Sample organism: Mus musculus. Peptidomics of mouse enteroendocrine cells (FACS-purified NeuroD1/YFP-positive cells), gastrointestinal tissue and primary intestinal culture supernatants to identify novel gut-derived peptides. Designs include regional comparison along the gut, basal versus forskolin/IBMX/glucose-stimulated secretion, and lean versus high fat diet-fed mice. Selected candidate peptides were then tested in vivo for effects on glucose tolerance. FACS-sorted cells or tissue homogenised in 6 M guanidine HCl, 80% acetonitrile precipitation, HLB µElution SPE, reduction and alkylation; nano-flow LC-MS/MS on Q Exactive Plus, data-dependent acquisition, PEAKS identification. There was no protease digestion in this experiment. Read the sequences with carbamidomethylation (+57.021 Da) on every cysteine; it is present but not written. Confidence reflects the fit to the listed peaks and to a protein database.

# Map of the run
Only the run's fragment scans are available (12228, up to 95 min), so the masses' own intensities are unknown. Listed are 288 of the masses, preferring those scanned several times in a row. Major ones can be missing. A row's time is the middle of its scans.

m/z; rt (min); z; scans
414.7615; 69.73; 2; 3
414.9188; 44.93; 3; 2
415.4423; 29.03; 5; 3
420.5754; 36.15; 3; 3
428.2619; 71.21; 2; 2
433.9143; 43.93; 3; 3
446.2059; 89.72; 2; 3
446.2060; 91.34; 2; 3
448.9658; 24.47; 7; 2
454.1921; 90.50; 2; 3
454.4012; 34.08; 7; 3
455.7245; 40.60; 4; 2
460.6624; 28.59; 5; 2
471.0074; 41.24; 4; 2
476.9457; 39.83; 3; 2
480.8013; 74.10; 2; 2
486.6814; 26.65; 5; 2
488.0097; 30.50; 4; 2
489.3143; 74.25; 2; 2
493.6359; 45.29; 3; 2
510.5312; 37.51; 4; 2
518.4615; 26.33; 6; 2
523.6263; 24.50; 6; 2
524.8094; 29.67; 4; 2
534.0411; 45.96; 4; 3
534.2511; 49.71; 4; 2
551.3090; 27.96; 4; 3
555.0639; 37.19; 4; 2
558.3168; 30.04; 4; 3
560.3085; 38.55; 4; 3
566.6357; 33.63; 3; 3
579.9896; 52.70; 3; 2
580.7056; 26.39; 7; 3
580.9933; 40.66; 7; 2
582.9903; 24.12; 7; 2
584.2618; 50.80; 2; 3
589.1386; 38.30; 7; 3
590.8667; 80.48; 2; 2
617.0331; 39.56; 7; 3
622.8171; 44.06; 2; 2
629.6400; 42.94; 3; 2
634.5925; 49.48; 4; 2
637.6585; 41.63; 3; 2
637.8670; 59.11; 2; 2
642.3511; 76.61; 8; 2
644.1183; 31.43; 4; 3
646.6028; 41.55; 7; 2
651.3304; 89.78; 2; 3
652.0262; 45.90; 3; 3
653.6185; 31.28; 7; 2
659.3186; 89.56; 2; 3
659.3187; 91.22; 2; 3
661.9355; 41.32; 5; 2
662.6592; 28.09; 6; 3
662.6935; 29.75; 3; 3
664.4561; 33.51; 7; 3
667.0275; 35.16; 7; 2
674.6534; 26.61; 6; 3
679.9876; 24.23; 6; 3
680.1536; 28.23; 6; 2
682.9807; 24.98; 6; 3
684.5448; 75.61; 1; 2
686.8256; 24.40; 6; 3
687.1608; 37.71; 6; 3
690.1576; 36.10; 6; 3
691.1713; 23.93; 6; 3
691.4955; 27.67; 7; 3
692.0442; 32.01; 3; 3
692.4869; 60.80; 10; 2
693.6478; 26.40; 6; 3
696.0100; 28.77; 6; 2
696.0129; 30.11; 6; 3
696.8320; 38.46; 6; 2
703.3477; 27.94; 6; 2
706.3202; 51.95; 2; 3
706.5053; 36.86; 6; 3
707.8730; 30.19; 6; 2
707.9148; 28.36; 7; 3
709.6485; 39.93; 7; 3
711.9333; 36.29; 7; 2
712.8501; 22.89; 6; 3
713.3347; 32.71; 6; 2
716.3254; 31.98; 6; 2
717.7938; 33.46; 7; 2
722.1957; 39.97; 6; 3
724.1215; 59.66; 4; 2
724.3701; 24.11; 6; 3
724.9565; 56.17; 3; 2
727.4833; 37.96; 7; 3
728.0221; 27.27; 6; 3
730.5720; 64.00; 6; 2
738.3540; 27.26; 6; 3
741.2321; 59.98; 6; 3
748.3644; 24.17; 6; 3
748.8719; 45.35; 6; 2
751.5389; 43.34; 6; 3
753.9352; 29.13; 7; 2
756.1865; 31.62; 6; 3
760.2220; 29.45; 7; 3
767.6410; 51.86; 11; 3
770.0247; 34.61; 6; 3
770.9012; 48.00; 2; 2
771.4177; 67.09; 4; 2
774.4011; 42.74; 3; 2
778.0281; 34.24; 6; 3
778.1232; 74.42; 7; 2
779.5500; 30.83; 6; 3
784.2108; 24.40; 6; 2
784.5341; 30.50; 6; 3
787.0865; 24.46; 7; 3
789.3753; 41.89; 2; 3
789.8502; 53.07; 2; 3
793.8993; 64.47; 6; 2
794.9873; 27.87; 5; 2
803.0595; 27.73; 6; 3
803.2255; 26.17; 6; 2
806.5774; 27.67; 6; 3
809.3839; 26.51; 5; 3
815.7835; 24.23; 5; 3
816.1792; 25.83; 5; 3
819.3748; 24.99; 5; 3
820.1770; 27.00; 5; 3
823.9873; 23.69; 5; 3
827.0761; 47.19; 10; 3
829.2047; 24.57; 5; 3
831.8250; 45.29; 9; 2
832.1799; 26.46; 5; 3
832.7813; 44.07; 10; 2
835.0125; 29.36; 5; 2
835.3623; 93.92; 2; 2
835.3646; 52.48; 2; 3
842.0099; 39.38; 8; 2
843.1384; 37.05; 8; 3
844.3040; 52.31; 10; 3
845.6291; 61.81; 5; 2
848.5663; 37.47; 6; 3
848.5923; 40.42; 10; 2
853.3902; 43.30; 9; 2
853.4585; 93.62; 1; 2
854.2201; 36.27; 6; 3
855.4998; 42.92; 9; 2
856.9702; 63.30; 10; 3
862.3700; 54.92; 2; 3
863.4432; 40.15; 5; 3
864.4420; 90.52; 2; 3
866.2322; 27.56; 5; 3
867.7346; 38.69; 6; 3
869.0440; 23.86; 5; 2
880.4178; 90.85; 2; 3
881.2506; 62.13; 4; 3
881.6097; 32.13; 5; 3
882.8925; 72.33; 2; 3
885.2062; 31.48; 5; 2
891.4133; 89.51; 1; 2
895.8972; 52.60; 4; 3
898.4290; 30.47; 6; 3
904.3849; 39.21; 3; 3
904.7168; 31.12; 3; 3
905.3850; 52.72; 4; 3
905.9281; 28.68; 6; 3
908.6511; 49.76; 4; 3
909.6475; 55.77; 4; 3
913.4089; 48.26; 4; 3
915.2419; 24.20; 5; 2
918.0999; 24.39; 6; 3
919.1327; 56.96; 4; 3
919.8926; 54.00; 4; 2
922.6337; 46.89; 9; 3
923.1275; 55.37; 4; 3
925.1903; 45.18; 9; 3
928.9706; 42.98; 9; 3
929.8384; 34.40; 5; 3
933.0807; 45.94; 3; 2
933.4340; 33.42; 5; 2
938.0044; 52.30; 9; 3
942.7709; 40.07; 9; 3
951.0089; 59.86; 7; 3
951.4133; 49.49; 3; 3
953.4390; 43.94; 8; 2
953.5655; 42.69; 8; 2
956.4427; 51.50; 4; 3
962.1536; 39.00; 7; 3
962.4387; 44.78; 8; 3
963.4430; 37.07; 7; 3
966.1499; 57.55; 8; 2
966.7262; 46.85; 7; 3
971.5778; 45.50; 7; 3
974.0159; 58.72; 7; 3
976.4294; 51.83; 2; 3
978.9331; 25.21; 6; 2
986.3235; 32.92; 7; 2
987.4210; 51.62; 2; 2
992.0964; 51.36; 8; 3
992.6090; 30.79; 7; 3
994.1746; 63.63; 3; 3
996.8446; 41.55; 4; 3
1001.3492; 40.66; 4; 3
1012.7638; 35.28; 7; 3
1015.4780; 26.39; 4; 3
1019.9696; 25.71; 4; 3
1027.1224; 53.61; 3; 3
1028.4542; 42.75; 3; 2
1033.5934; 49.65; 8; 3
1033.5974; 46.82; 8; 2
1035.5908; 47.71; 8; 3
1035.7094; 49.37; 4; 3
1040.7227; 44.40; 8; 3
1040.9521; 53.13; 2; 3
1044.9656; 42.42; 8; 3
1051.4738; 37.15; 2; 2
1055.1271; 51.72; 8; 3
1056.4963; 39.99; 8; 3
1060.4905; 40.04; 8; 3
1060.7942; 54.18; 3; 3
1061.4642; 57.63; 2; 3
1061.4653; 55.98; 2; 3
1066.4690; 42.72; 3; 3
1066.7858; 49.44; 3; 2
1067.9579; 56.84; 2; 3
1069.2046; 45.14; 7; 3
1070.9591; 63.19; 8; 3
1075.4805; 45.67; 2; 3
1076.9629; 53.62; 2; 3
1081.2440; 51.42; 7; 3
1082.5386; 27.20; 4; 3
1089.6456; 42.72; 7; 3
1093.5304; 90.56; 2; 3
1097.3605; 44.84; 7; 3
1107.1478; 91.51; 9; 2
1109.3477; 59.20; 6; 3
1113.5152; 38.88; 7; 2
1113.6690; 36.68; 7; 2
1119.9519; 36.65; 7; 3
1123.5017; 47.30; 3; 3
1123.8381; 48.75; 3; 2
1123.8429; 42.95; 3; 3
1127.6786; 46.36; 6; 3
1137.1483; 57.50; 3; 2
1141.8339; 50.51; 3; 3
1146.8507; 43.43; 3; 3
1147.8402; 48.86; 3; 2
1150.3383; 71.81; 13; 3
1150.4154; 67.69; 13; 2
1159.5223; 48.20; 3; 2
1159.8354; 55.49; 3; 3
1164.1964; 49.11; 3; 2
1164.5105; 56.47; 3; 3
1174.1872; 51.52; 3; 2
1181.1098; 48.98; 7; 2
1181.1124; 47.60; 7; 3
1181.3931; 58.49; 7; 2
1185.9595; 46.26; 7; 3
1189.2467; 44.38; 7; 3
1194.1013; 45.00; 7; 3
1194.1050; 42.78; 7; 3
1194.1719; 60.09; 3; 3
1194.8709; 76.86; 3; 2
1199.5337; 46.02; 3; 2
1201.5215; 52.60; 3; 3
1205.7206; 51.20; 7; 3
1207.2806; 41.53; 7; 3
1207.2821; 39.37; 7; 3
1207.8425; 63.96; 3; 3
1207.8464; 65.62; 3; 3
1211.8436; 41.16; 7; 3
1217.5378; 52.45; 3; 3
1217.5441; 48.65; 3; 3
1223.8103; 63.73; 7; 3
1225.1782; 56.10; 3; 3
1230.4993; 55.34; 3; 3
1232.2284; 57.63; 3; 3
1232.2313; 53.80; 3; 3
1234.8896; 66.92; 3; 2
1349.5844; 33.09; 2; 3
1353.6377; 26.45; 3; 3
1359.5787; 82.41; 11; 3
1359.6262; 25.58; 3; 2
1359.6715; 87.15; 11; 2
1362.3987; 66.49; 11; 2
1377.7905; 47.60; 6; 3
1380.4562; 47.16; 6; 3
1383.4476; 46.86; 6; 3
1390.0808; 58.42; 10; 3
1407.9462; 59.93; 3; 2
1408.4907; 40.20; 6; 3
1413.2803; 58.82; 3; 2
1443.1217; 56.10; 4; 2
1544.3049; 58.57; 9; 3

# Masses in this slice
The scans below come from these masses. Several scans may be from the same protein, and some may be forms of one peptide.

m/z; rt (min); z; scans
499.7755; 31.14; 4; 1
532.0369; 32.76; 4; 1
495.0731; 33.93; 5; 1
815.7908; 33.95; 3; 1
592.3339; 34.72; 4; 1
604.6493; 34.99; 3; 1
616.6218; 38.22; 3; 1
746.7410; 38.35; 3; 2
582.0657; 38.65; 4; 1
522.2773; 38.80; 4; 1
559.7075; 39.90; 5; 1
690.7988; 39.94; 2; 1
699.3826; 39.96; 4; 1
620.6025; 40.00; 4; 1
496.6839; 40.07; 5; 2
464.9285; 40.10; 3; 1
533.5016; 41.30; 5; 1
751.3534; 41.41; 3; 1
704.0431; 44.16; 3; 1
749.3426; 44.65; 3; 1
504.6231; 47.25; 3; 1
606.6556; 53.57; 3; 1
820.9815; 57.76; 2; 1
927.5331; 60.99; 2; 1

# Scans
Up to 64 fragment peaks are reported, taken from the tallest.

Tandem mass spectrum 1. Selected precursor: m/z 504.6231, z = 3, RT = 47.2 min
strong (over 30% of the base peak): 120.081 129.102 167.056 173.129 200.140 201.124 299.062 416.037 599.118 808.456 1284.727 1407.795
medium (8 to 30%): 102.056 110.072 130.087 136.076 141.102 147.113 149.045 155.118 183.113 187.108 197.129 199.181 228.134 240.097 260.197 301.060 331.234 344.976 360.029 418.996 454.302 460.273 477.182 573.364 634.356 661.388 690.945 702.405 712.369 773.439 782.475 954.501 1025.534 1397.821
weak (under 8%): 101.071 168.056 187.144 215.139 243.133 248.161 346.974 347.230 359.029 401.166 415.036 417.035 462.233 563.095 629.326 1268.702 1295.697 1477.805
Sequence: NINRLQAEIEALK (confidence 99%)
Protein: Keratin, type II cytoskeletal 8 (Krt8, P11679) (or a close relative)
Identified fragments: y1 at 147.113, y2 at 260.197, y3 at 331.234, y4 at 460.273, y5 at 573.364, y6 at 702.405, y7 at 773.439, y11 at 1284.727, y12 at 1397.821, b2 at 228.134, y1-H2O at 129.102, y1-NH3 at 130.087, y11-NH3++ at 634.356, a2 at 200.140, Imm-Q at 101.071, Imm-E at 102.056

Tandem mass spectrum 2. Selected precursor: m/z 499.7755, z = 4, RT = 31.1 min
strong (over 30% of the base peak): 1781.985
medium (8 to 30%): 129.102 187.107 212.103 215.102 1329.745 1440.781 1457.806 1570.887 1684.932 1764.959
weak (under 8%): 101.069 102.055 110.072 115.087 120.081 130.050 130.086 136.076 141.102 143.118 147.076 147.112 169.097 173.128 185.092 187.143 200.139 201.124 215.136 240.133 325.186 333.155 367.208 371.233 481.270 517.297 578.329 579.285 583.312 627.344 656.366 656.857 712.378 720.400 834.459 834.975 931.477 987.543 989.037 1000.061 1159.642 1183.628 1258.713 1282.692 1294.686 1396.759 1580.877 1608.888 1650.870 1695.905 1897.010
Sequence: VDPNIQAVRTQEKEQIK (confidence 99%)
Protein: Keratin, type II cytoskeletal 8 (Krt8, P11679) (or a close relative)
Identified fragments: y1 at 147.112, y4 at 517.297, y9 at 1159.642, y10 at 1258.713, y11 at 1329.745, y12 at 1457.806, y13 at 1570.887, y14 at 1684.932, y15 at 1781.985, y16 at 1897.010, b2 at 215.102, y1-H2O at 129.102, y1-NH3 at 130.086, y3-NH3 at 371.233, y11-H2O++ at 656.366, y11-NH3++ at 656.857, y12-NH3 at 1440.781, y12-H2O++ at 720.400, y14-NH3++ at 834.459, y15-NH3 at 1764.959, a2 at 187.107, internal PN at 212.103, internal PNI at 325.186, Imm-Q at 101.069, Imm-E at 102.055

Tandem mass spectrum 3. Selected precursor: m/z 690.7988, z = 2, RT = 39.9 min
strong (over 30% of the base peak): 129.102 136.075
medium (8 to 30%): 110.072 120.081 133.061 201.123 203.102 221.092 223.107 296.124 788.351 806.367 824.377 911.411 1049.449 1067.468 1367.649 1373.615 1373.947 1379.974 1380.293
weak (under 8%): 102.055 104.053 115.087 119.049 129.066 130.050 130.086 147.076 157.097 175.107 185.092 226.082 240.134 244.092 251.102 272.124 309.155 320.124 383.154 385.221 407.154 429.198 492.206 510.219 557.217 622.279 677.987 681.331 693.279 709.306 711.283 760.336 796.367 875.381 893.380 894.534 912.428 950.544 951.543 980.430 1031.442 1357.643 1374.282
Sequence: TTSGYSGGLSSSYGG (confidence 99%)
Protein: Keratin, type II cytoskeletal 8 (Krt8, P11679) (or a close relative)
Identified fragments: y2 at 133.061, y3 at 296.124, y4 at 383.154, y6 at 557.217, b2 at 203.102, b5 at 510.219, b9 at 824.377, b10 at 911.411, b2-H2O at 185.092, b3-H2O at 272.124, b5-H2O at 492.206, b8-H2O at 693.279, b9-H2O at 806.367, b11-H2O at 980.430, b12-H2O at 1067.468, a2 at 175.107, internal LS at 201.123, internal GY at 221.092, internal YS-CO at 223.107, internal YS at 251.102, Imm-Y at 136.075

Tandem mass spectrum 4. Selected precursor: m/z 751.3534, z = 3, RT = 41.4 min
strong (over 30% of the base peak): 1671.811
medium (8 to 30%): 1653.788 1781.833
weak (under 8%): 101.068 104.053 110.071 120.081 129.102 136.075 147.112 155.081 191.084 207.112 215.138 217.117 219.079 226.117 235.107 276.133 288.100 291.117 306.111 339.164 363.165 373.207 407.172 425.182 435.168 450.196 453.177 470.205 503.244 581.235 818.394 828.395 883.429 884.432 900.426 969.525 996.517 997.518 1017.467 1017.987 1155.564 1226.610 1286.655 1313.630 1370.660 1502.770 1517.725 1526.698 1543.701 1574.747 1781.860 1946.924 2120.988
Sequence: MSSFQPGFGSAGGSNTFSRTTK (confidence 99%)
Protein: Keratin, type II cytoskeletal 8 (Krt8, P11679) (or a close relative)
Identified fragments: y1 at 147.112, y11 at 1155.564, y12 at 1226.610, y13 at 1313.630, y14 at 1370.660, y15 at 1517.725, y16 at 1574.747, y17 at 1671.811, y18++ at 900.426, y19 at 1946.924, y21 at 2120.988, b2 at 219.079, b3 at 306.111, b4 at 453.177, b5 at 581.235, y1-H2O at 129.102, y17-H2O at 1653.788, y18-H2O at 1781.860, b3-H2O at 288.100, b4-H2O at 435.168, a2 at 191.084, a4 at 425.182, internal PG at 155.081, internal SF-CO at 207.112, internal QP at 226.117, internal SF at 235.107, internal FQ at 276.133, internal SFQ at 363.165, internal SSFQ at 450.196, Imm-M at 104.053, Imm-F at 120.081

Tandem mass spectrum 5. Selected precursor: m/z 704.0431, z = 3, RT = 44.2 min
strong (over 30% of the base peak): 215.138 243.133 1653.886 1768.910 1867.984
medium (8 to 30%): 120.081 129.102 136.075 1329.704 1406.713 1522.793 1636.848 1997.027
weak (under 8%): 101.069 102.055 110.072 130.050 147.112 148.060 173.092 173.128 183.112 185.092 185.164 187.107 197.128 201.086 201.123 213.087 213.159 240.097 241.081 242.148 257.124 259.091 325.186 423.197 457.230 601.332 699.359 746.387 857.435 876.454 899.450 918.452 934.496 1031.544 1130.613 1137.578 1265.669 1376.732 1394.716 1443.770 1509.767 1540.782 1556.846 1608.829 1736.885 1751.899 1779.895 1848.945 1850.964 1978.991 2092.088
Sequence: LEVDPNIQAVRTQEKEQI (confidence 99%)
Protein: Keratin, type II cytoskeletal 8 (Krt8, P11679) (or a close relative)
Identified fragments: y8 at 1031.544, y9 at 1130.613, y10++ at 601.332, y11 at 1329.704, y13 at 1556.846, y14 at 1653.886, y15 at 1768.910, y16 at 1867.984, y16++ at 934.496, y17 at 1997.027, b2 at 243.133, b4 at 457.230, b16 at 1850.964, b17 at 1978.991, y2-H2O at 242.148, y7-H2O at 857.435, y14-NH3 at 1636.848, y15-NH3 at 1751.899, y15-NH3++ at 876.454, a2 at 215.138, internal DP-CO at 185.092, internal DP at 213.087, internal PNI at 325.186, Imm-Q at 101.069, Imm-E at 102.055

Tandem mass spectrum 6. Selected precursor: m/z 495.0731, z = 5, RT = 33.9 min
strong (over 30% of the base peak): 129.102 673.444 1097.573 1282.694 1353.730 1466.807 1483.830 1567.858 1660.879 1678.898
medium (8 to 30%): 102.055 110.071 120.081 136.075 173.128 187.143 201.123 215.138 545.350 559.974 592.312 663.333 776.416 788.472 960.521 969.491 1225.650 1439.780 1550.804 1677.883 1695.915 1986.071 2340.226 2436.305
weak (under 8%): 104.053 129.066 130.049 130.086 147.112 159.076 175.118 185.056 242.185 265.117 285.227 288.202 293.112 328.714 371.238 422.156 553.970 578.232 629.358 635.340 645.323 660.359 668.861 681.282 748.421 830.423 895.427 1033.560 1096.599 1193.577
Sequence: IKYEELQTLAGKHGDDLRRTK (confidence 99%)
Protein: Keratin, type II cytoskeletal 8 (Krt8, P11679) (or a close relative)
Identified fragments: y1 at 147.112, y5 at 673.444, y6 at 788.472, y8 at 960.521, y9 at 1097.573, y11 at 1282.694, y12 at 1353.730, y13 at 1466.807, y14 at 1567.858, y15 at 1695.915, b2 at 242.185, b5 at 663.333, b6 at 776.416, y1-H2O at 129.102, y1-NH3 at 130.086, y5-NH3++ at 328.714, y12-NH3++ at 668.861, y15-NH3 at 1678.898, y20-H2O at 2340.226, b5-H2O at 645.323, a5 at 635.340, a6 at 748.421, internal AG at 129.066, internal TL-CO at 187.143, internal TL at 215.138, internal YE-CO at 265.117, internal YE at 293.112, internal YEE at 422.156, Imm-E at 102.055, Imm-H at 110.071, Imm-Y at 136.075

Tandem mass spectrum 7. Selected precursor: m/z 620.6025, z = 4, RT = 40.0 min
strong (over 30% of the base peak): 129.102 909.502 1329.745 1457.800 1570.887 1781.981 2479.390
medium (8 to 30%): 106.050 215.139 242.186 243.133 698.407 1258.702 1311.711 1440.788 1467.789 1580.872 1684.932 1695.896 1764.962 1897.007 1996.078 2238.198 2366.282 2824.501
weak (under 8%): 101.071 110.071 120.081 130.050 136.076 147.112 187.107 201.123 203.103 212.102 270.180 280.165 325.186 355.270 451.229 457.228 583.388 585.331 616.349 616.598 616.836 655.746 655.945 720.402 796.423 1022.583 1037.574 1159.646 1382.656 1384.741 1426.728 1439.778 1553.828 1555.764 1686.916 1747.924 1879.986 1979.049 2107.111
Against scan 2, the neutral mass is about 483.31 Da heavier. Shared peaks include that scan's y9, y10, y11, y12, y13, y14, y15 and y16. Shifted by that mass: scan 2's b2 to 698.407 (b6 here).
Sequence: LKLEVDPNIQAVRTQEKEQIK (confidence 99%)
Protein: Keratin, type II cytoskeletal 8 (Krt8, P11679) (or a close relative)
Identified fragments: y1 at 147.112, y9 at 1159.646, y10 at 1258.702, y11 at 1329.745, y12 at 1457.800, y13 at 1570.887, y14 at 1684.932, y15 at 1781.981, y16 at 1897.007, y17 at 1996.078, y19 at 2238.198, y20 at 2366.282, b2 at 242.186, b3 at 355.270, b6 at 698.407, b8 at 909.502, b9 at 1022.583, y1-H2O at 129.102, y12-NH3 at 1440.788, y12-H2O++ at 720.402, y15-NH3 at 1764.962, y16-NH3 at 1879.986, y17-NH3 at 1979.049, y18-H2O at 2107.111, b18-H2O++ at 1037.574, prec-NH3++++ at 616.349, prec at 2479.390, internal PN at 212.102, internal LE-CO at 215.139, internal LE at 243.133, internal PNI at 325.186, internal LEVD at 457.228, Imm-Q at 101.071, prec-NH3++++ M+1 at 616.598

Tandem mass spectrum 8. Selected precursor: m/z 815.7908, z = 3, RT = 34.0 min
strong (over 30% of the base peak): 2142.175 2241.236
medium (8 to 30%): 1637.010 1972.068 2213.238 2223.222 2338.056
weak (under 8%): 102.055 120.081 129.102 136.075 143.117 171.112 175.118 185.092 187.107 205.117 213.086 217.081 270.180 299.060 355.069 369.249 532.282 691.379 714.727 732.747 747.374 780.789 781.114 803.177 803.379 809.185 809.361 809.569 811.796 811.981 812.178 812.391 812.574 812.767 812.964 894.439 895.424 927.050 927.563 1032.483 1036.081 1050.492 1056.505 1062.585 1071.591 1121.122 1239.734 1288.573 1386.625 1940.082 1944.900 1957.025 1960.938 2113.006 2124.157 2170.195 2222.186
Sequence: AVVVKKIETRDGKLVSESSDVVS (confidence 90%)
Protein: Keratin, type II cytoskeletal 8 (Krt8, P11679) (or a close relative)
Identified fragments: y2 at 205.117, y8 at 809.361, b2 at 171.112, b3 at 270.180, b4 at 369.249, b11 at 1239.734, b15 at 1637.010, b17++ at 927.050, b20 at 2142.175, b20++ at 1071.591, b21 at 2241.236, b21++ at 1121.122, y2-H2O at 187.107, b20-H2O at 2124.157, b20-H2O++ at 1062.585, b21-H2O at 2223.222, a2 at 143.117, a21 at 2213.238, internal SE at 217.081, Imm-E at 102.055

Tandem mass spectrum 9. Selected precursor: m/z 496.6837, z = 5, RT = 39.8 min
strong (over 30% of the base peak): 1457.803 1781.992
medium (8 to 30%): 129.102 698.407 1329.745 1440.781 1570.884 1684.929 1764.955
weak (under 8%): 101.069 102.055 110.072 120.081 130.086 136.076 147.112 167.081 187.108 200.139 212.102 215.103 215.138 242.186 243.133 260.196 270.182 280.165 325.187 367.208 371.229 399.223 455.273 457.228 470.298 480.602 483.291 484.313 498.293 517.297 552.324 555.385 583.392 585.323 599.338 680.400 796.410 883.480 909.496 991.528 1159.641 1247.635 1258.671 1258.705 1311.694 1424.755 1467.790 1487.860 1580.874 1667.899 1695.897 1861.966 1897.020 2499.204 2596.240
Same neutral mass as scan 7, at another charge and at about the same time. Recurring here: scan 7's y9, y10, y11, y12, y13, y14, y15 and y16.
Sequence: LKLEVDPNIQAVRTQEKEQIK (confidence 99%)
Protein: Keratin, type II cytoskeletal 8 (Krt8, P11679) (or a close relative)
Identified fragments: y1 at 147.112, y2 at 260.196, y4 at 517.297, y9 at 1159.641, y10 at 1258.705, y11 at 1329.745, y12 at 1457.803, y13 at 1570.884, y14 at 1684.929, y15 at 1781.992, y16 at 1897.020, b2 at 242.186, b4 at 484.313, b6 at 698.407, b8 at 909.496, y1-H2O at 129.102, y1-NH3 at 130.086, y3-NH3 at 371.229, y12-NH3 at 1440.781, y14-NH3 at 1667.899, y15-NH3 at 1764.955, b6-H2O at 680.400, internal VD-CO at 187.108, internal PN at 212.102, internal VD at 215.103, internal LE-CO at 215.138, internal LE at 243.133, internal PNI at 325.187, internal QAVR at 455.273, internal LEVD at 457.228, internal KLEV at 470.298, Imm-E at 102.055

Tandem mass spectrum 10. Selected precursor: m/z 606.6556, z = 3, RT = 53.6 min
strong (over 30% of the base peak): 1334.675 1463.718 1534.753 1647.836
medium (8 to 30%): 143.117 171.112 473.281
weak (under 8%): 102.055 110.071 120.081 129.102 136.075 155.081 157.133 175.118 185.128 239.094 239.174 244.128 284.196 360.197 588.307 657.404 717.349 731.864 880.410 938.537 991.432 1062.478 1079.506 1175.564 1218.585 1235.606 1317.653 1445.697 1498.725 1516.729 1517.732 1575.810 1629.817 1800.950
Sequence: GIIAEVRAQYEDIANR (confidence 99%)
Protein: Keratin, type II cytoskeletal 8 (Krt8, P11679) (or a close relative)
Identified fragments: y1 at 175.118, y3 at 360.197, y4 at 473.281, y5 at 588.307, y6 at 717.349, y7 at 880.410, y9 at 1079.506, y10 at 1235.606, y11 at 1334.675, y12 at 1463.718, y13 at 1534.753, y14 at 1647.836, b2 at 171.112, b3 at 284.196, b9 at 938.537, y9-NH3 at 1062.478, y10-NH3 at 1218.585, y11-NH3 at 1317.653, y12-H2O at 1445.697, y13-H2O at 1516.729, y13-NH3 at 1517.732, y14-H2O at 1629.817, a2 at 143.117, internal IA-CO at 157.133, internal IA at 185.128, Imm-E at 102.055, Imm-Y at 136.075

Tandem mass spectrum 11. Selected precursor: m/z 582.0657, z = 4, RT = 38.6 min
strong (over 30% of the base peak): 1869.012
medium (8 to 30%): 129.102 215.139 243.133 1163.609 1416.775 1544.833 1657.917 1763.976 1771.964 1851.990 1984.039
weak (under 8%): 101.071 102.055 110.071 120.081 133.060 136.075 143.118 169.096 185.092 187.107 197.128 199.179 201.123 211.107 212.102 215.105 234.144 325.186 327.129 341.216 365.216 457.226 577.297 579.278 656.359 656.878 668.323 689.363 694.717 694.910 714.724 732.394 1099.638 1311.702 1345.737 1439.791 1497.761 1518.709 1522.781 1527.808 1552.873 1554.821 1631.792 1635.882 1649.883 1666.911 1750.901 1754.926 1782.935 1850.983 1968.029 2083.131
Against scan 5, this peptide measures about 215.13 Da heavier. Recurring here: scan 5's b2 and b4. Moved by the same mass: that scan's y9 to 1345.737 (y11 here), y11 to 1544.833 (y13 here), y13 to 1771.964 (y15 here), y14 to 1869.012 (y16 here), y15 to 1984.039 (y17 here).
Sequence: LEVDPNIQAVRTQEKEQIKS (confidence 99%)
Protein: Keratin, type II cytoskeletal 8 (Krt8, P11679) (or a close relative)
Identified fragments: y2 at 234.144, y11 at 1345.737, y12 at 1416.775, y13 at 1544.833, y14 at 1657.917, y15 at 1771.964, y16 at 1869.012, y17 at 1984.039, b2 at 243.133, b4 at 457.226, b6 at 668.323, y13-NH3 at 1527.808, y15-NH3 at 1754.926, y16-NH3 at 1851.990, a2 at 215.139, internal PN at 212.102, internal PNI at 325.186, internal DPN at 327.129, Imm-Q at 101.071, Imm-E at 102.055

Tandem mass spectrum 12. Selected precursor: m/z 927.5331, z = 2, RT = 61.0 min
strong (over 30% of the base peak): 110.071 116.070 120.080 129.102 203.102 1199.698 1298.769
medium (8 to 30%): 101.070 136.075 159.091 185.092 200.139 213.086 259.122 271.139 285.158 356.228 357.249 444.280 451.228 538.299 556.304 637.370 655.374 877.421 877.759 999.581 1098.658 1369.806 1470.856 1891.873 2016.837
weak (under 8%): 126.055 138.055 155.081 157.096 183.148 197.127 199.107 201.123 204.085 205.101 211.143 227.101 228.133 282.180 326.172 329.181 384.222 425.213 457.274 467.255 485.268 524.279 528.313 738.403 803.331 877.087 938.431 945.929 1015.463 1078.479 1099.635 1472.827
Sequence: GVGGITAVTVNQSLLSPLK (confidence 90%)
Protein: Keratin, type II cytoskeletal 8 (Krt8, P11679) (or a close relative)
Identified fragments: y3 at 357.249, y4 at 444.280, y9 at 999.581, y10 at 1098.658, y11 at 1199.698, y12 at 1298.769, y13 at 1369.806, y14 at 1470.856, b2 at 157.096, b4 at 271.139, b5 at 384.222, b6 at 485.268, b7 at 556.304, b8 at 655.374, b6-H2O at 467.255, b7-H2O at 538.299, b8-H2O at 637.370, b9-H2O at 738.403, a2 at 129.102, a5 at 356.228, a6 at 457.274, a7 at 528.313, internal PL-CO at 183.148, internal SP at 185.092, internal VT at 201.123, internal PL at 211.143, internal GGI at 228.133, internal QSL at 329.181, Imm-Q at 101.070

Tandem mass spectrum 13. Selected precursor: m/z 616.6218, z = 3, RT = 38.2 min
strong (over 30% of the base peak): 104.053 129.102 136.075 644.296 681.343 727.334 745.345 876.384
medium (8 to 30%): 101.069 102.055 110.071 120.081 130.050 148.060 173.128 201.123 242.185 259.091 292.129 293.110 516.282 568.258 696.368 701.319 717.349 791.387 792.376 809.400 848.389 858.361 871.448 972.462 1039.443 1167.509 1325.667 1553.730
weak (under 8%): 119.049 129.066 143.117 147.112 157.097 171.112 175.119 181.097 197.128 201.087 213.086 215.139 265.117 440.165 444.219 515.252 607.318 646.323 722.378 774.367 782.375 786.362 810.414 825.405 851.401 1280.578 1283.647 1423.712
Sequence: SRAEAETMYQIKYEE (confidence 99%)
Protein: Keratin, type II cytoskeletal 8 (Krt8, P11679) (or a close relative)
Identified fragments: y1 at 148.060, y3 at 440.165, y4 at 568.258, y5 at 681.343, y6 at 809.400, y7 at 972.462, b4 at 444.219, b5 at 515.252, b6 at 644.296, b7 at 745.345, b8 at 876.384, b9 at 1039.443, b10 at 1167.509, b11 at 1280.578, y1-H2O at 130.050, y2-H2O at 259.091, y6-H2O at 791.387, y6-NH3 at 792.376, b7-H2O at 727.334, b13-H2O at 1553.730, a7 at 717.349, a8 at 848.389, internal AE at 201.087, internal IK at 242.185, internal YE-CO at 265.117, internal YQ at 292.129, internal YE at 293.110, Imm-Q at 101.069, Imm-E at 102.055, Imm-M at 104.053, Imm-Y at 136.075

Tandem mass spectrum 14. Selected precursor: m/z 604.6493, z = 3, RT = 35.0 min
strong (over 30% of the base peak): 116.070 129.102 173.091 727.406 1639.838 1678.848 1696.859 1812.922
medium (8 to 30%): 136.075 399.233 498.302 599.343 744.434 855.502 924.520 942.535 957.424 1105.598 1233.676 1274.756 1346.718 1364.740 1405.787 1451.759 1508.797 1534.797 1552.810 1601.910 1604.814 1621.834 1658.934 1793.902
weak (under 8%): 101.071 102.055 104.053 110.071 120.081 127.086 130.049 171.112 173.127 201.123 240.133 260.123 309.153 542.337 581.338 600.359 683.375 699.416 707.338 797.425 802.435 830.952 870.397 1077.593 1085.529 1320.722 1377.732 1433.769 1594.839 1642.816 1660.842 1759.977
Sequence: [+42.0106]-SIRVTQKSYKMSTSGP (confidence 99%)
Protein: Keratin, type II cytoskeletal 8 (Krt8, P11679) (or a close relative)
Identified fragments: y1 at 116.070, y2 at 173.091, y3 at 260.123, y7 at 707.338, y8 at 870.397, y9 at 957.424, y10 at 1085.529, b1 at 130.049, b3 at 399.233, b4 at 498.302, b5 at 599.343, b6 at 727.406, b7 at 855.502, b8 at 942.535, b9 at 1105.598, b11 at 1364.740, b12 at 1451.759, b13 at 1552.810, b14 at 1639.838, b15 at 1696.859, b5-H2O at 581.338, b8-H2O at 924.520, b11-H2O at 1346.718, b13-H2O at 1534.797, b14-H2O at 1621.834, b15-H2O at 1678.848, a1 at 102.055, a6 at 699.416, internal VT-CO at 173.127, internal VT at 201.123, Imm-Q at 101.071, Imm-M at 104.053, Imm-Y at 136.075

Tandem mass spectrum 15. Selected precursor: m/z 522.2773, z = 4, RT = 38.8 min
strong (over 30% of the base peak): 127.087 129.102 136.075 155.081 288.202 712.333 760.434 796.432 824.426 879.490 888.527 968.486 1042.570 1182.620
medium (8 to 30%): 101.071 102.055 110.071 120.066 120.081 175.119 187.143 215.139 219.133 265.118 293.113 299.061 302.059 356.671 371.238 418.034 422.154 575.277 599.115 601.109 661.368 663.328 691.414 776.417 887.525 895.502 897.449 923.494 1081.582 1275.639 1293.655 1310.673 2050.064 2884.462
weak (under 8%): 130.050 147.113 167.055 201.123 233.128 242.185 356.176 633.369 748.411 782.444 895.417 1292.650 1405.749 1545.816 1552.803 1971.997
Relative to scan 6, the neutral mass is about 385.25 Da lighter. Shared peaks include that scan's b2, b5 and b6. Moved by the same mass: scan 6's y5 to 288.202 (y2 here), y8 to 575.277 (y5 here), y9 to 712.333 (y6 here), y11 to 897.449 (y8 here), y12 to 968.486 (y9 here).
Sequence: IKYEELQTLAGKHGDDLR (confidence 99%)
Protein: Keratin, type II cytoskeletal 8 (Krt8, P11679) (or a close relative)
Identified fragments: y1 at 175.119, y2 at 288.202, y5 at 575.277, y6 at 712.333, y6++ at 356.671, y8 at 897.449, y9 at 968.486, y11 at 1182.620, y12 at 1310.673, y14 at 1552.803, b2 at 242.185, b5 at 663.328, b6 at 776.417, y12-NH3 at 1293.655, y13-H2O at 1405.749, internal YEE at 422.154, Imm-Q at 101.071, Imm-E at 102.055, Imm-H at 110.071, Imm-Y at 136.075

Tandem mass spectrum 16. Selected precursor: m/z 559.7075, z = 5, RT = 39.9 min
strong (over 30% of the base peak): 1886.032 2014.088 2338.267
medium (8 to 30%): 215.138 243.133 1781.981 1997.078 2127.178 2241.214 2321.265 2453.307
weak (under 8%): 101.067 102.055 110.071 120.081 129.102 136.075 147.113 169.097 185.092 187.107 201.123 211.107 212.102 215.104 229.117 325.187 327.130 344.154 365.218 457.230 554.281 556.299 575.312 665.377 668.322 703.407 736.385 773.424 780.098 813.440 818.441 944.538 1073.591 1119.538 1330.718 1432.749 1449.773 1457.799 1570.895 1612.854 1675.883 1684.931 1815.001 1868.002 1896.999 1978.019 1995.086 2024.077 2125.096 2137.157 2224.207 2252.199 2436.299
Against scan 11, this peptide measures about 469.27 Da heavier. Recurring here: scan 11's b2, b4 and b6. Moved by the same mass: scan 11's y2 to 703.407 (y6 here), y11 to 1815.001 (y15 here), y12 to 1886.032 (y16 here), y13 to 2014.088 (y17 here), y14 to 2127.178 (y18 here).
Sequence: LEVDPNIQAVRTQEKEQIKSLNNK (confidence 99%)
Protein: Keratin, type II cytoskeletal 8 (Krt8, P11679) (or a close relative)
Identified fragments: y1 at 147.113, y5 at 575.312, y6 at 703.407, y8 at 944.538, y9 at 1073.591, y11 at 1330.718, y15 at 1815.001, y16 at 1886.032, y17 at 2014.088, y18 at 2127.178, y19 at 2241.214, y20 at 2338.267, y20+++ at 780.098, y21 at 2453.307, y21+++ at 818.441, b2 at 243.133, b4 at 457.230, b5 at 554.281, b6 at 668.322, y1-H2O at 129.102, y16-H2O at 1868.002, y17-NH3 at 1997.078, y19-NH3 at 2224.207, y20-NH3 at 2321.265, y21-NH3 at 2436.299, a2 at 215.138, prec-NH3^5 at 556.299, internal SL at 201.123, internal EV-H2O at 211.107, internal PN at 212.102, internal EV at 229.117, internal PNI at 325.187, internal DPN at 327.130, Imm-E at 102.055

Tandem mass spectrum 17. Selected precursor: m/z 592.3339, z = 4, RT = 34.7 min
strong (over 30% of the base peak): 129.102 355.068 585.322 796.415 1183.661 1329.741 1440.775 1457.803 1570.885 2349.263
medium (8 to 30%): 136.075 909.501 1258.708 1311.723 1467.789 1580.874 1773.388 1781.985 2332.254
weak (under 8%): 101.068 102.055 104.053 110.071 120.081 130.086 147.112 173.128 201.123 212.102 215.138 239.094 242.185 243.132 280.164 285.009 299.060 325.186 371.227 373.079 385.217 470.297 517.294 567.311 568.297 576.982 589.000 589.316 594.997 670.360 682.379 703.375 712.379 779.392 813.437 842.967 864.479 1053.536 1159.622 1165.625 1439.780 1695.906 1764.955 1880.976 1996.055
Compared with scan 7, the neutral mass is about 113.07 Da lighter. Shared peaks include that scan's y1, y10, y11, y12, y13, y15 and y17. Shifted by that mass: that scan's b6 to 585.322 (b5 here), b8 to 796.415 (b7 here), b9 to 909.501 (b8 here).
Sequence: KLEVDPNIQAVRTQEKEQIK (confidence 99%)
Protein: Keratin, type II cytoskeletal 8 (Krt8, P11679) (or a close relative)
Identified fragments: y1 at 147.112, y4 at 517.294, y10 at 1258.708, y11 at 1329.741, y12 at 1457.803, y13 at 1570.885, y14++ at 842.967, y15 at 1781.985, y17 at 1996.055, b2 at 242.185, b3 at 371.227, b4 at 470.297, b5 at 585.322, b6 at 682.379, b7 at 796.415, b8 at 909.501, y1-H2O at 129.102, y1-NH3 at 130.086, y11-H2O at 1311.723, y12-H2O at 1439.780, y12-NH3 at 1440.775, y15-NH3 at 1764.955, b5-H2O at 567.311, b5-NH3 at 568.297, b7-NH3 at 779.392, internal PN at 212.102, internal LE-CO at 215.138, internal LE at 243.132, internal PNI at 325.186, Imm-E at 102.055

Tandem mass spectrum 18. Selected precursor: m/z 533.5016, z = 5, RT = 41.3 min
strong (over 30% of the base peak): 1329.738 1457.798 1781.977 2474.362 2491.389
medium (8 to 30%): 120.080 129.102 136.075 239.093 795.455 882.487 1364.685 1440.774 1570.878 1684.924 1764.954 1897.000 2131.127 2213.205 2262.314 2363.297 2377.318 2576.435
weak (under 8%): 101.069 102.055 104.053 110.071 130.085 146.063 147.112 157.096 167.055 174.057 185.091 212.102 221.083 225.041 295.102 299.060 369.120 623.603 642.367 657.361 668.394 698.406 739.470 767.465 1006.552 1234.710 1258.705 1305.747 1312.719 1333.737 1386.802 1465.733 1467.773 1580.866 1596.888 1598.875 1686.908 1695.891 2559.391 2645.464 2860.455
Compared with scan 9, this peptide measures about 184.09 Da heavier. Recurring here: scan 9's y1, y10, y11, y12, y13, y14, y15 and y16. Shifted by that mass: scan 9's b4 to 668.394 (b6 here), b6 to 882.487 (b8 here).
Sequence: SPLKLEVDPNIQAVRTQEKEQIK (confidence 99%)
Protein: Keratin, type II cytoskeletal 8 (Krt8, P11679) (or a close relative)
Identified fragments: y1 at 147.112, y10 at 1258.705, y11 at 1329.738, y12 at 1457.798, y13 at 1570.878, y14 at 1684.924, y15 at 1781.977, y16 at 1897.000, y22 at 2576.435, b2 at 185.091, b6 at 668.394, b7 at 767.465, b8 at 882.487, y1-H2O at 129.102, y1-NH3 at 130.085, y11-NH3 at 1312.719, y12-NH3 at 1440.774, y15-NH3 at 1764.954, y22-NH3 at 2559.391, a2 at 157.096, a7 at 739.470, internal PN at 212.102, Imm-Q at 101.069, Imm-E at 102.055

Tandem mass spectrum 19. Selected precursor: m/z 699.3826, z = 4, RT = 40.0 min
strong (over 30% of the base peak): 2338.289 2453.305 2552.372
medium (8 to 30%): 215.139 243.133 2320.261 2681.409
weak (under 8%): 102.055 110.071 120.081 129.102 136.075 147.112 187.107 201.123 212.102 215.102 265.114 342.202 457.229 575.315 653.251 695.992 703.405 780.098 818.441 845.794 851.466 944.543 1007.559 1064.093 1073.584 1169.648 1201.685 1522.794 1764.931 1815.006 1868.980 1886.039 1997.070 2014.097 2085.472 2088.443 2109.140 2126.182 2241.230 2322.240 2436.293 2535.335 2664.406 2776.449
The same neutral mass as scan 16, at another charge and at about the same time. Recurring here: scan 16's y15, y16, y17, y19, y20, y20+++, y21 and y21+++.
Sequence: LEVDPNIQAVRTQEKEQIKSLNNK (confidence 99%)
Protein: Keratin, type II cytoskeletal 8 (Krt8, P11679) (or a close relative)
Identified fragments: y1 at 147.112, y5 at 575.315, y6 at 703.405, y8 at 944.543, y9 at 1073.584, y10 at 1201.685, y15 at 1815.006, y16 at 1886.039, y17 at 2014.097, y17++ at 1007.559, y18++ at 1064.093, y19 at 2241.230, y20 at 2338.289, y20++ at 1169.648, y20+++ at 780.098, y21 at 2453.305, y21+++ at 818.441, y22 at 2552.372, y22+++ at 851.466, y23 at 2681.409, b2 at 243.133, b3 at 342.202, b4 at 457.229, y1-H2O at 129.102, y17-NH3 at 1997.070, y20-H2O at 2320.261, y21-NH3 at 2436.293, y22-NH3 at 2535.335, y23-NH3 at 2664.406, a2 at 215.139, internal VD-CO at 187.107, internal SL at 201.123, internal PN at 212.102, internal VD at 215.102, Imm-E at 102.055

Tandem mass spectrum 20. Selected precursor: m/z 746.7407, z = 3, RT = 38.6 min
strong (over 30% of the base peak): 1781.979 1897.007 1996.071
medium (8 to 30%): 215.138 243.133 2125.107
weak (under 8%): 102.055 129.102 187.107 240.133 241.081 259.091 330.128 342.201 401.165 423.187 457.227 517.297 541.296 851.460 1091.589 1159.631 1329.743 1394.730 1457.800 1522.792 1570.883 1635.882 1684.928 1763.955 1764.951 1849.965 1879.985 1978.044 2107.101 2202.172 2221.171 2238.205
Relative to scan 11, the neutral mass is about 87.03 Da lighter. Recurring here: that scan's b2 and b4. Moved by the same mass: scan 11's y12 to 1329.743 (y11 here), y13 to 1457.800 (y12 here), y14 to 1570.883 (y13 here), y15 to 1684.928 (y14 here), y16 to 1781.979 (y15 here).
Sequence: LEVDPNIQAVRTQEKEQIK (confidence 99%)
Protein: Keratin, type II cytoskeletal 8 (Krt8, P11679) (or a close relative)
Identified fragments: y4 at 517.297, y9 at 1159.631, y11 at 1329.743, y12 at 1457.800, y13 at 1570.883, y14 at 1684.928, y15 at 1781.979, y16 at 1897.007, y17 at 1996.071, y18 at 2125.107, b2 at 243.133, b3 at 342.201, b4 at 457.227, y1-H2O at 129.102, y15-H2O at 1763.955, y15-NH3 at 1764.951, y16-NH3 at 1879.985, y18-H2O at 2107.101, a2 at 215.138, prec at 2238.205, Imm-E at 102.055

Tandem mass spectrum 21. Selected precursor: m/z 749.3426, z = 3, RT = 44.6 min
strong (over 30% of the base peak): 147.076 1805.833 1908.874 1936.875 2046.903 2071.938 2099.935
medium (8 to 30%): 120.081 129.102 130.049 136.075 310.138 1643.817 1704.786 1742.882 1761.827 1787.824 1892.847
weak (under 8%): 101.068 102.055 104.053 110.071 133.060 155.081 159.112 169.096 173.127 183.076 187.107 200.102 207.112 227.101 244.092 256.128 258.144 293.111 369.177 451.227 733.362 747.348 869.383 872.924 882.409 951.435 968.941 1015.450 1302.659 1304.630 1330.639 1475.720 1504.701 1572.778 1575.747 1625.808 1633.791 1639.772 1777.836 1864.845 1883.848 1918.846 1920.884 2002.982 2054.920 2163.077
Sequence: AQYEDIANRSRAEAETMYQ (confidence 99%)
Protein: Keratin, type II cytoskeletal 8 (Krt8, P11679) (or a close relative)
Identified fragments: y1 at 147.076, y2 at 310.138, y14 at 1639.772, y16 at 1883.848, y17 at 2046.903, b2 at 200.102, b11 at 1304.630, b13 at 1504.701, b14 at 1575.747, b15 at 1704.786, b16 at 1805.833, b17 at 1936.875, b17++ at 968.941, b18 at 2099.935, y1-NH3 at 130.049, y2-NH3 at 293.111, y17-NH3++ at 1015.450, b2-NH3 at 183.076, b16-H2O at 1787.824, b17-H2O at 1918.846, a16 at 1777.836, a17 at 1908.874, a18 at 2071.938, Imm-E at 102.055, Imm-M at 104.053, Imm-Y at 136.075

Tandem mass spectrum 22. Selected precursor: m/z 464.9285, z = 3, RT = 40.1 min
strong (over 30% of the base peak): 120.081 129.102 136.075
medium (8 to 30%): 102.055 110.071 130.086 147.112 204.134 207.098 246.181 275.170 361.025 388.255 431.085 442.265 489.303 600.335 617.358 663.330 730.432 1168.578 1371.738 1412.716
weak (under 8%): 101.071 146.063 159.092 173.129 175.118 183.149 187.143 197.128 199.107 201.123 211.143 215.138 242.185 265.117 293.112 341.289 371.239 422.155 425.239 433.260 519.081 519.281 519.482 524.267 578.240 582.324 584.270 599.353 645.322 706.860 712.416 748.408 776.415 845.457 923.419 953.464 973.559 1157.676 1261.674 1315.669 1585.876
Compared with scan 15, the neutral mass is about 693.32 Da lighter. Shared peaks include scan 15's b2, b5 and b6. Shifted by that mass: that scan's y8 to 204.134 (y2 here), y9 to 275.170 (y3 here), y11 to 489.303 (y5 here), y12 to 617.358 (y6 here).
Sequence: IKYEELQTLAGK (confidence 99%)
Protein: Keratin, type II cytoskeletal 8 (Krt8, P11679) (or a close relative)
Identified fragments: y1 at 147.112, y2 at 204.134, y3 at 275.170, y4 at 388.255, y5 at 489.303, y6 at 617.358, b2 at 242.185, b5 at 663.330, b6 at 776.415, y1-H2O at 129.102, y1-NH3 at 130.086, y6-H2O at 599.353, y6-NH3 at 600.335, y11-H2O at 1261.674, b5-H2O at 645.322, internal YEE at 422.155, Imm-Q at 101.071, Imm-E at 102.055, Imm-Y at 136.075

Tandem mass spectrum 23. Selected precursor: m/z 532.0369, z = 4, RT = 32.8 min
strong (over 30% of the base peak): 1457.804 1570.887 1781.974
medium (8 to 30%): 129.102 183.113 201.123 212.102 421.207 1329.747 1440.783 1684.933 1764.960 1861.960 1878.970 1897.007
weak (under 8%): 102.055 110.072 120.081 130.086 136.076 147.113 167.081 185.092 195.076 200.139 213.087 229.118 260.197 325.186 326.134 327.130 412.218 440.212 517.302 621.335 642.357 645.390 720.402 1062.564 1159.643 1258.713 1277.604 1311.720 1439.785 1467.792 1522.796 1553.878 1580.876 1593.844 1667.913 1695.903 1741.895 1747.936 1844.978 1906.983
Against scan 20, this peptide measures about 113.08 Da lighter. Shared peaks include that scan's y4, y9, y11, y12, y13, y14, y15 and y16. Moved by the same mass: scan 20's b3 to 229.118 (b2 here).
Sequence: EVDPNIQAVRTQEKEQIK (confidence 99%)
Protein: Keratin, type II cytoskeletal 8 (Krt8, P11679) (or a close relative)
Identified fragments: y1 at 147.113, y2 at 260.197, y4 at 517.302, y5 at 645.390, y9 at 1159.643, y10 at 1258.713, y11 at 1329.747, y12 at 1457.804, y13 at 1570.887, y14 at 1684.933, y15 at 1781.974, y16 at 1897.007, b2 at 229.118, y1-H2O at 129.102, y1-NH3 at 130.086, y12-H2O at 1439.785, y12-NH3 at 1440.783, y12-H2O++ at 720.402, y14-NH3 at 1667.913, y15-NH3 at 1764.960, b3-H2O at 326.134, a1 at 102.055, a2 at 201.123, internal DP-CO at 185.092, internal PN at 212.102, internal DP at 213.087, internal PNI at 325.186, internal DPN at 327.130, internal DPNI at 440.212

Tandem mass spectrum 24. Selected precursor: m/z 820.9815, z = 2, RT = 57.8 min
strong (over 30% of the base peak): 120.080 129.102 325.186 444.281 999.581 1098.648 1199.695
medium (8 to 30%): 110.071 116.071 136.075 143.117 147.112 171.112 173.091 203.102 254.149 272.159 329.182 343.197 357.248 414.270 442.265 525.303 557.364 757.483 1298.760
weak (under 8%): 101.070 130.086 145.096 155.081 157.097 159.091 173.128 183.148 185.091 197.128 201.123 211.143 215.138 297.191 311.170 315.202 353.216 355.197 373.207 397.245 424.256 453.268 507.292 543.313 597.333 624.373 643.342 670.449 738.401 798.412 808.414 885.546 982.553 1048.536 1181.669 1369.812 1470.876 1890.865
Relative to scan 12, the neutral mass is about 213.10 Da lighter. Shared peaks include scan 12's y3, y4, y9, y10, y11, y12 and y13. Shifted by that mass: scan 12's b6 to 272.159 (b3 here), b7 to 343.197 (b4 here), b8 to 442.265 (b5 here).
Sequence: GITAVTVNQSLLSPLK (confidence 99%)
Protein: Keratin, type II cytoskeletal 8 (Krt8, P11679) (or a close relative)
Identified fragments: y1 at 147.112, y3 at 357.248, y4 at 444.281, y5 at 557.364, y6 at 670.449, y7 at 757.483, y8 at 885.546, y9 at 999.581, y10 at 1098.648, y11 at 1199.695, y12 at 1298.760, y13 at 1369.812, b2 at 171.112, b3 at 272.159, b4 at 343.197, b5 at 442.265, b6 at 543.313, y1-H2O at 129.102, y1-NH3 at 130.086, y9-NH3 at 982.553, b3-H2O at 254.149, b4-H2O at 325.186, b5-H2O at 424.256, b6-H2O at 525.303, b7-H2O at 624.373, a2 at 143.117, a4 at 315.202, a5 at 414.270, internal TA-CO at 145.096, internal TA-H2O at 155.081, internal SP-CO at 157.097, internal TA at 173.091, internal VT-CO at 173.128, internal PL-CO at 183.148, internal SP at 185.091, internal IT-H2O at 197.128, internal VT at 201.123, internal PL at 211.143, internal IT at 215.138, internal QSL-H2O at 311.170, internal QSL at 329.182, internal TAVT at 373.207, Imm-Q at 101.070

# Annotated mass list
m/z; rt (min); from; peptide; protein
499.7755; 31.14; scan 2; VDPNIQAVRTQEKEQIK; Krt8 (or a close relative)
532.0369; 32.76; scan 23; EVDPNIQAVRTQEKEQIK; Krt8 (or a close relative)
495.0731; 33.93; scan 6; IKYEELQTLAGKHGDDLRRTK; Krt8 (or a close relative)
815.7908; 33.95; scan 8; AVVVKKIETRDGKLVSESSDVVS; Krt8 (or a close relative)
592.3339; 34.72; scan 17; KLEVDPNIQAVRTQEKEQIK; Krt8 (or a close relative)
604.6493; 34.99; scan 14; [+42.0106]-SIRVTQKSYKMSTSGP; Krt8 (or a close relative)
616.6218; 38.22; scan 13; SRAEAETMYQIKYEE; Krt8 (or a close relative)
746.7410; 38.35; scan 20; LEVDPNIQAVRTQEKEQIK; Krt8 (or a close relative)
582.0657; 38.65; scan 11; LEVDPNIQAVRTQEKEQIKS; Krt8 (or a close relative)
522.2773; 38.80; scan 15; IKYEELQTLAGKHGDDLR; Krt8 (or a close relative)
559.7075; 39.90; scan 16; LEVDPNIQAVRTQEKEQIKSLNNK; Krt8 (or a close relative)
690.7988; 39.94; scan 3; TTSGYSGGLSSSYGG; Krt8 (or a close relative)
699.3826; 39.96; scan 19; LEVDPNIQAVRTQEKEQIKSLNNK; Krt8 (or a close relative)
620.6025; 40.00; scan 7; LKLEVDPNIQAVRTQEKEQIK; Krt8 (or a close relative)
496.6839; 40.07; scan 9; LKLEVDPNIQAVRTQEKEQIK; Krt8 (or a close relative)
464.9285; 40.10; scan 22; IKYEELQTLAGK; Krt8 (or a close relative)
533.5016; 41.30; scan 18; SPLKLEVDPNIQAVRTQEKEQIK; Krt8 (or a close relative)
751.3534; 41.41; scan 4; MSSFQPGFGSAGGSNTFSRTTK; Krt8 (or a close relative)
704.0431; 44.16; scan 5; LEVDPNIQAVRTQEKEQI; Krt8 (or a close relative)
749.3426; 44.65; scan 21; AQYEDIANRSRAEAETMYQ; Krt8 (or a close relative)
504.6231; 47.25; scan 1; NINRLQAEIEALK; Krt8 (or a close relative)
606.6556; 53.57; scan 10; GIIAEVRAQYEDIANR; Krt8 (or a close relative)
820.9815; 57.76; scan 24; GITAVTVNQSLLSPLK; Krt8 (or a close relative)
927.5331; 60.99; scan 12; GVGGITAVTVNQSLLSPLK; Krt8 (or a close relative)

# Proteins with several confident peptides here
- Scans 1, 2, 3, 4, 5, 6, 7, 8, 9, 10, 11, 12, 13, 14, 15, 16, 17, 18, 19, 20, 21, 22, 23 and 24: 22 peptides of Keratin, type II cytoskeletal 8 (Krt8, P11679). These scans cover residues 2-17, 65-107, 264-310, 319-331, 421-435 and 445-489 of its 490 residues.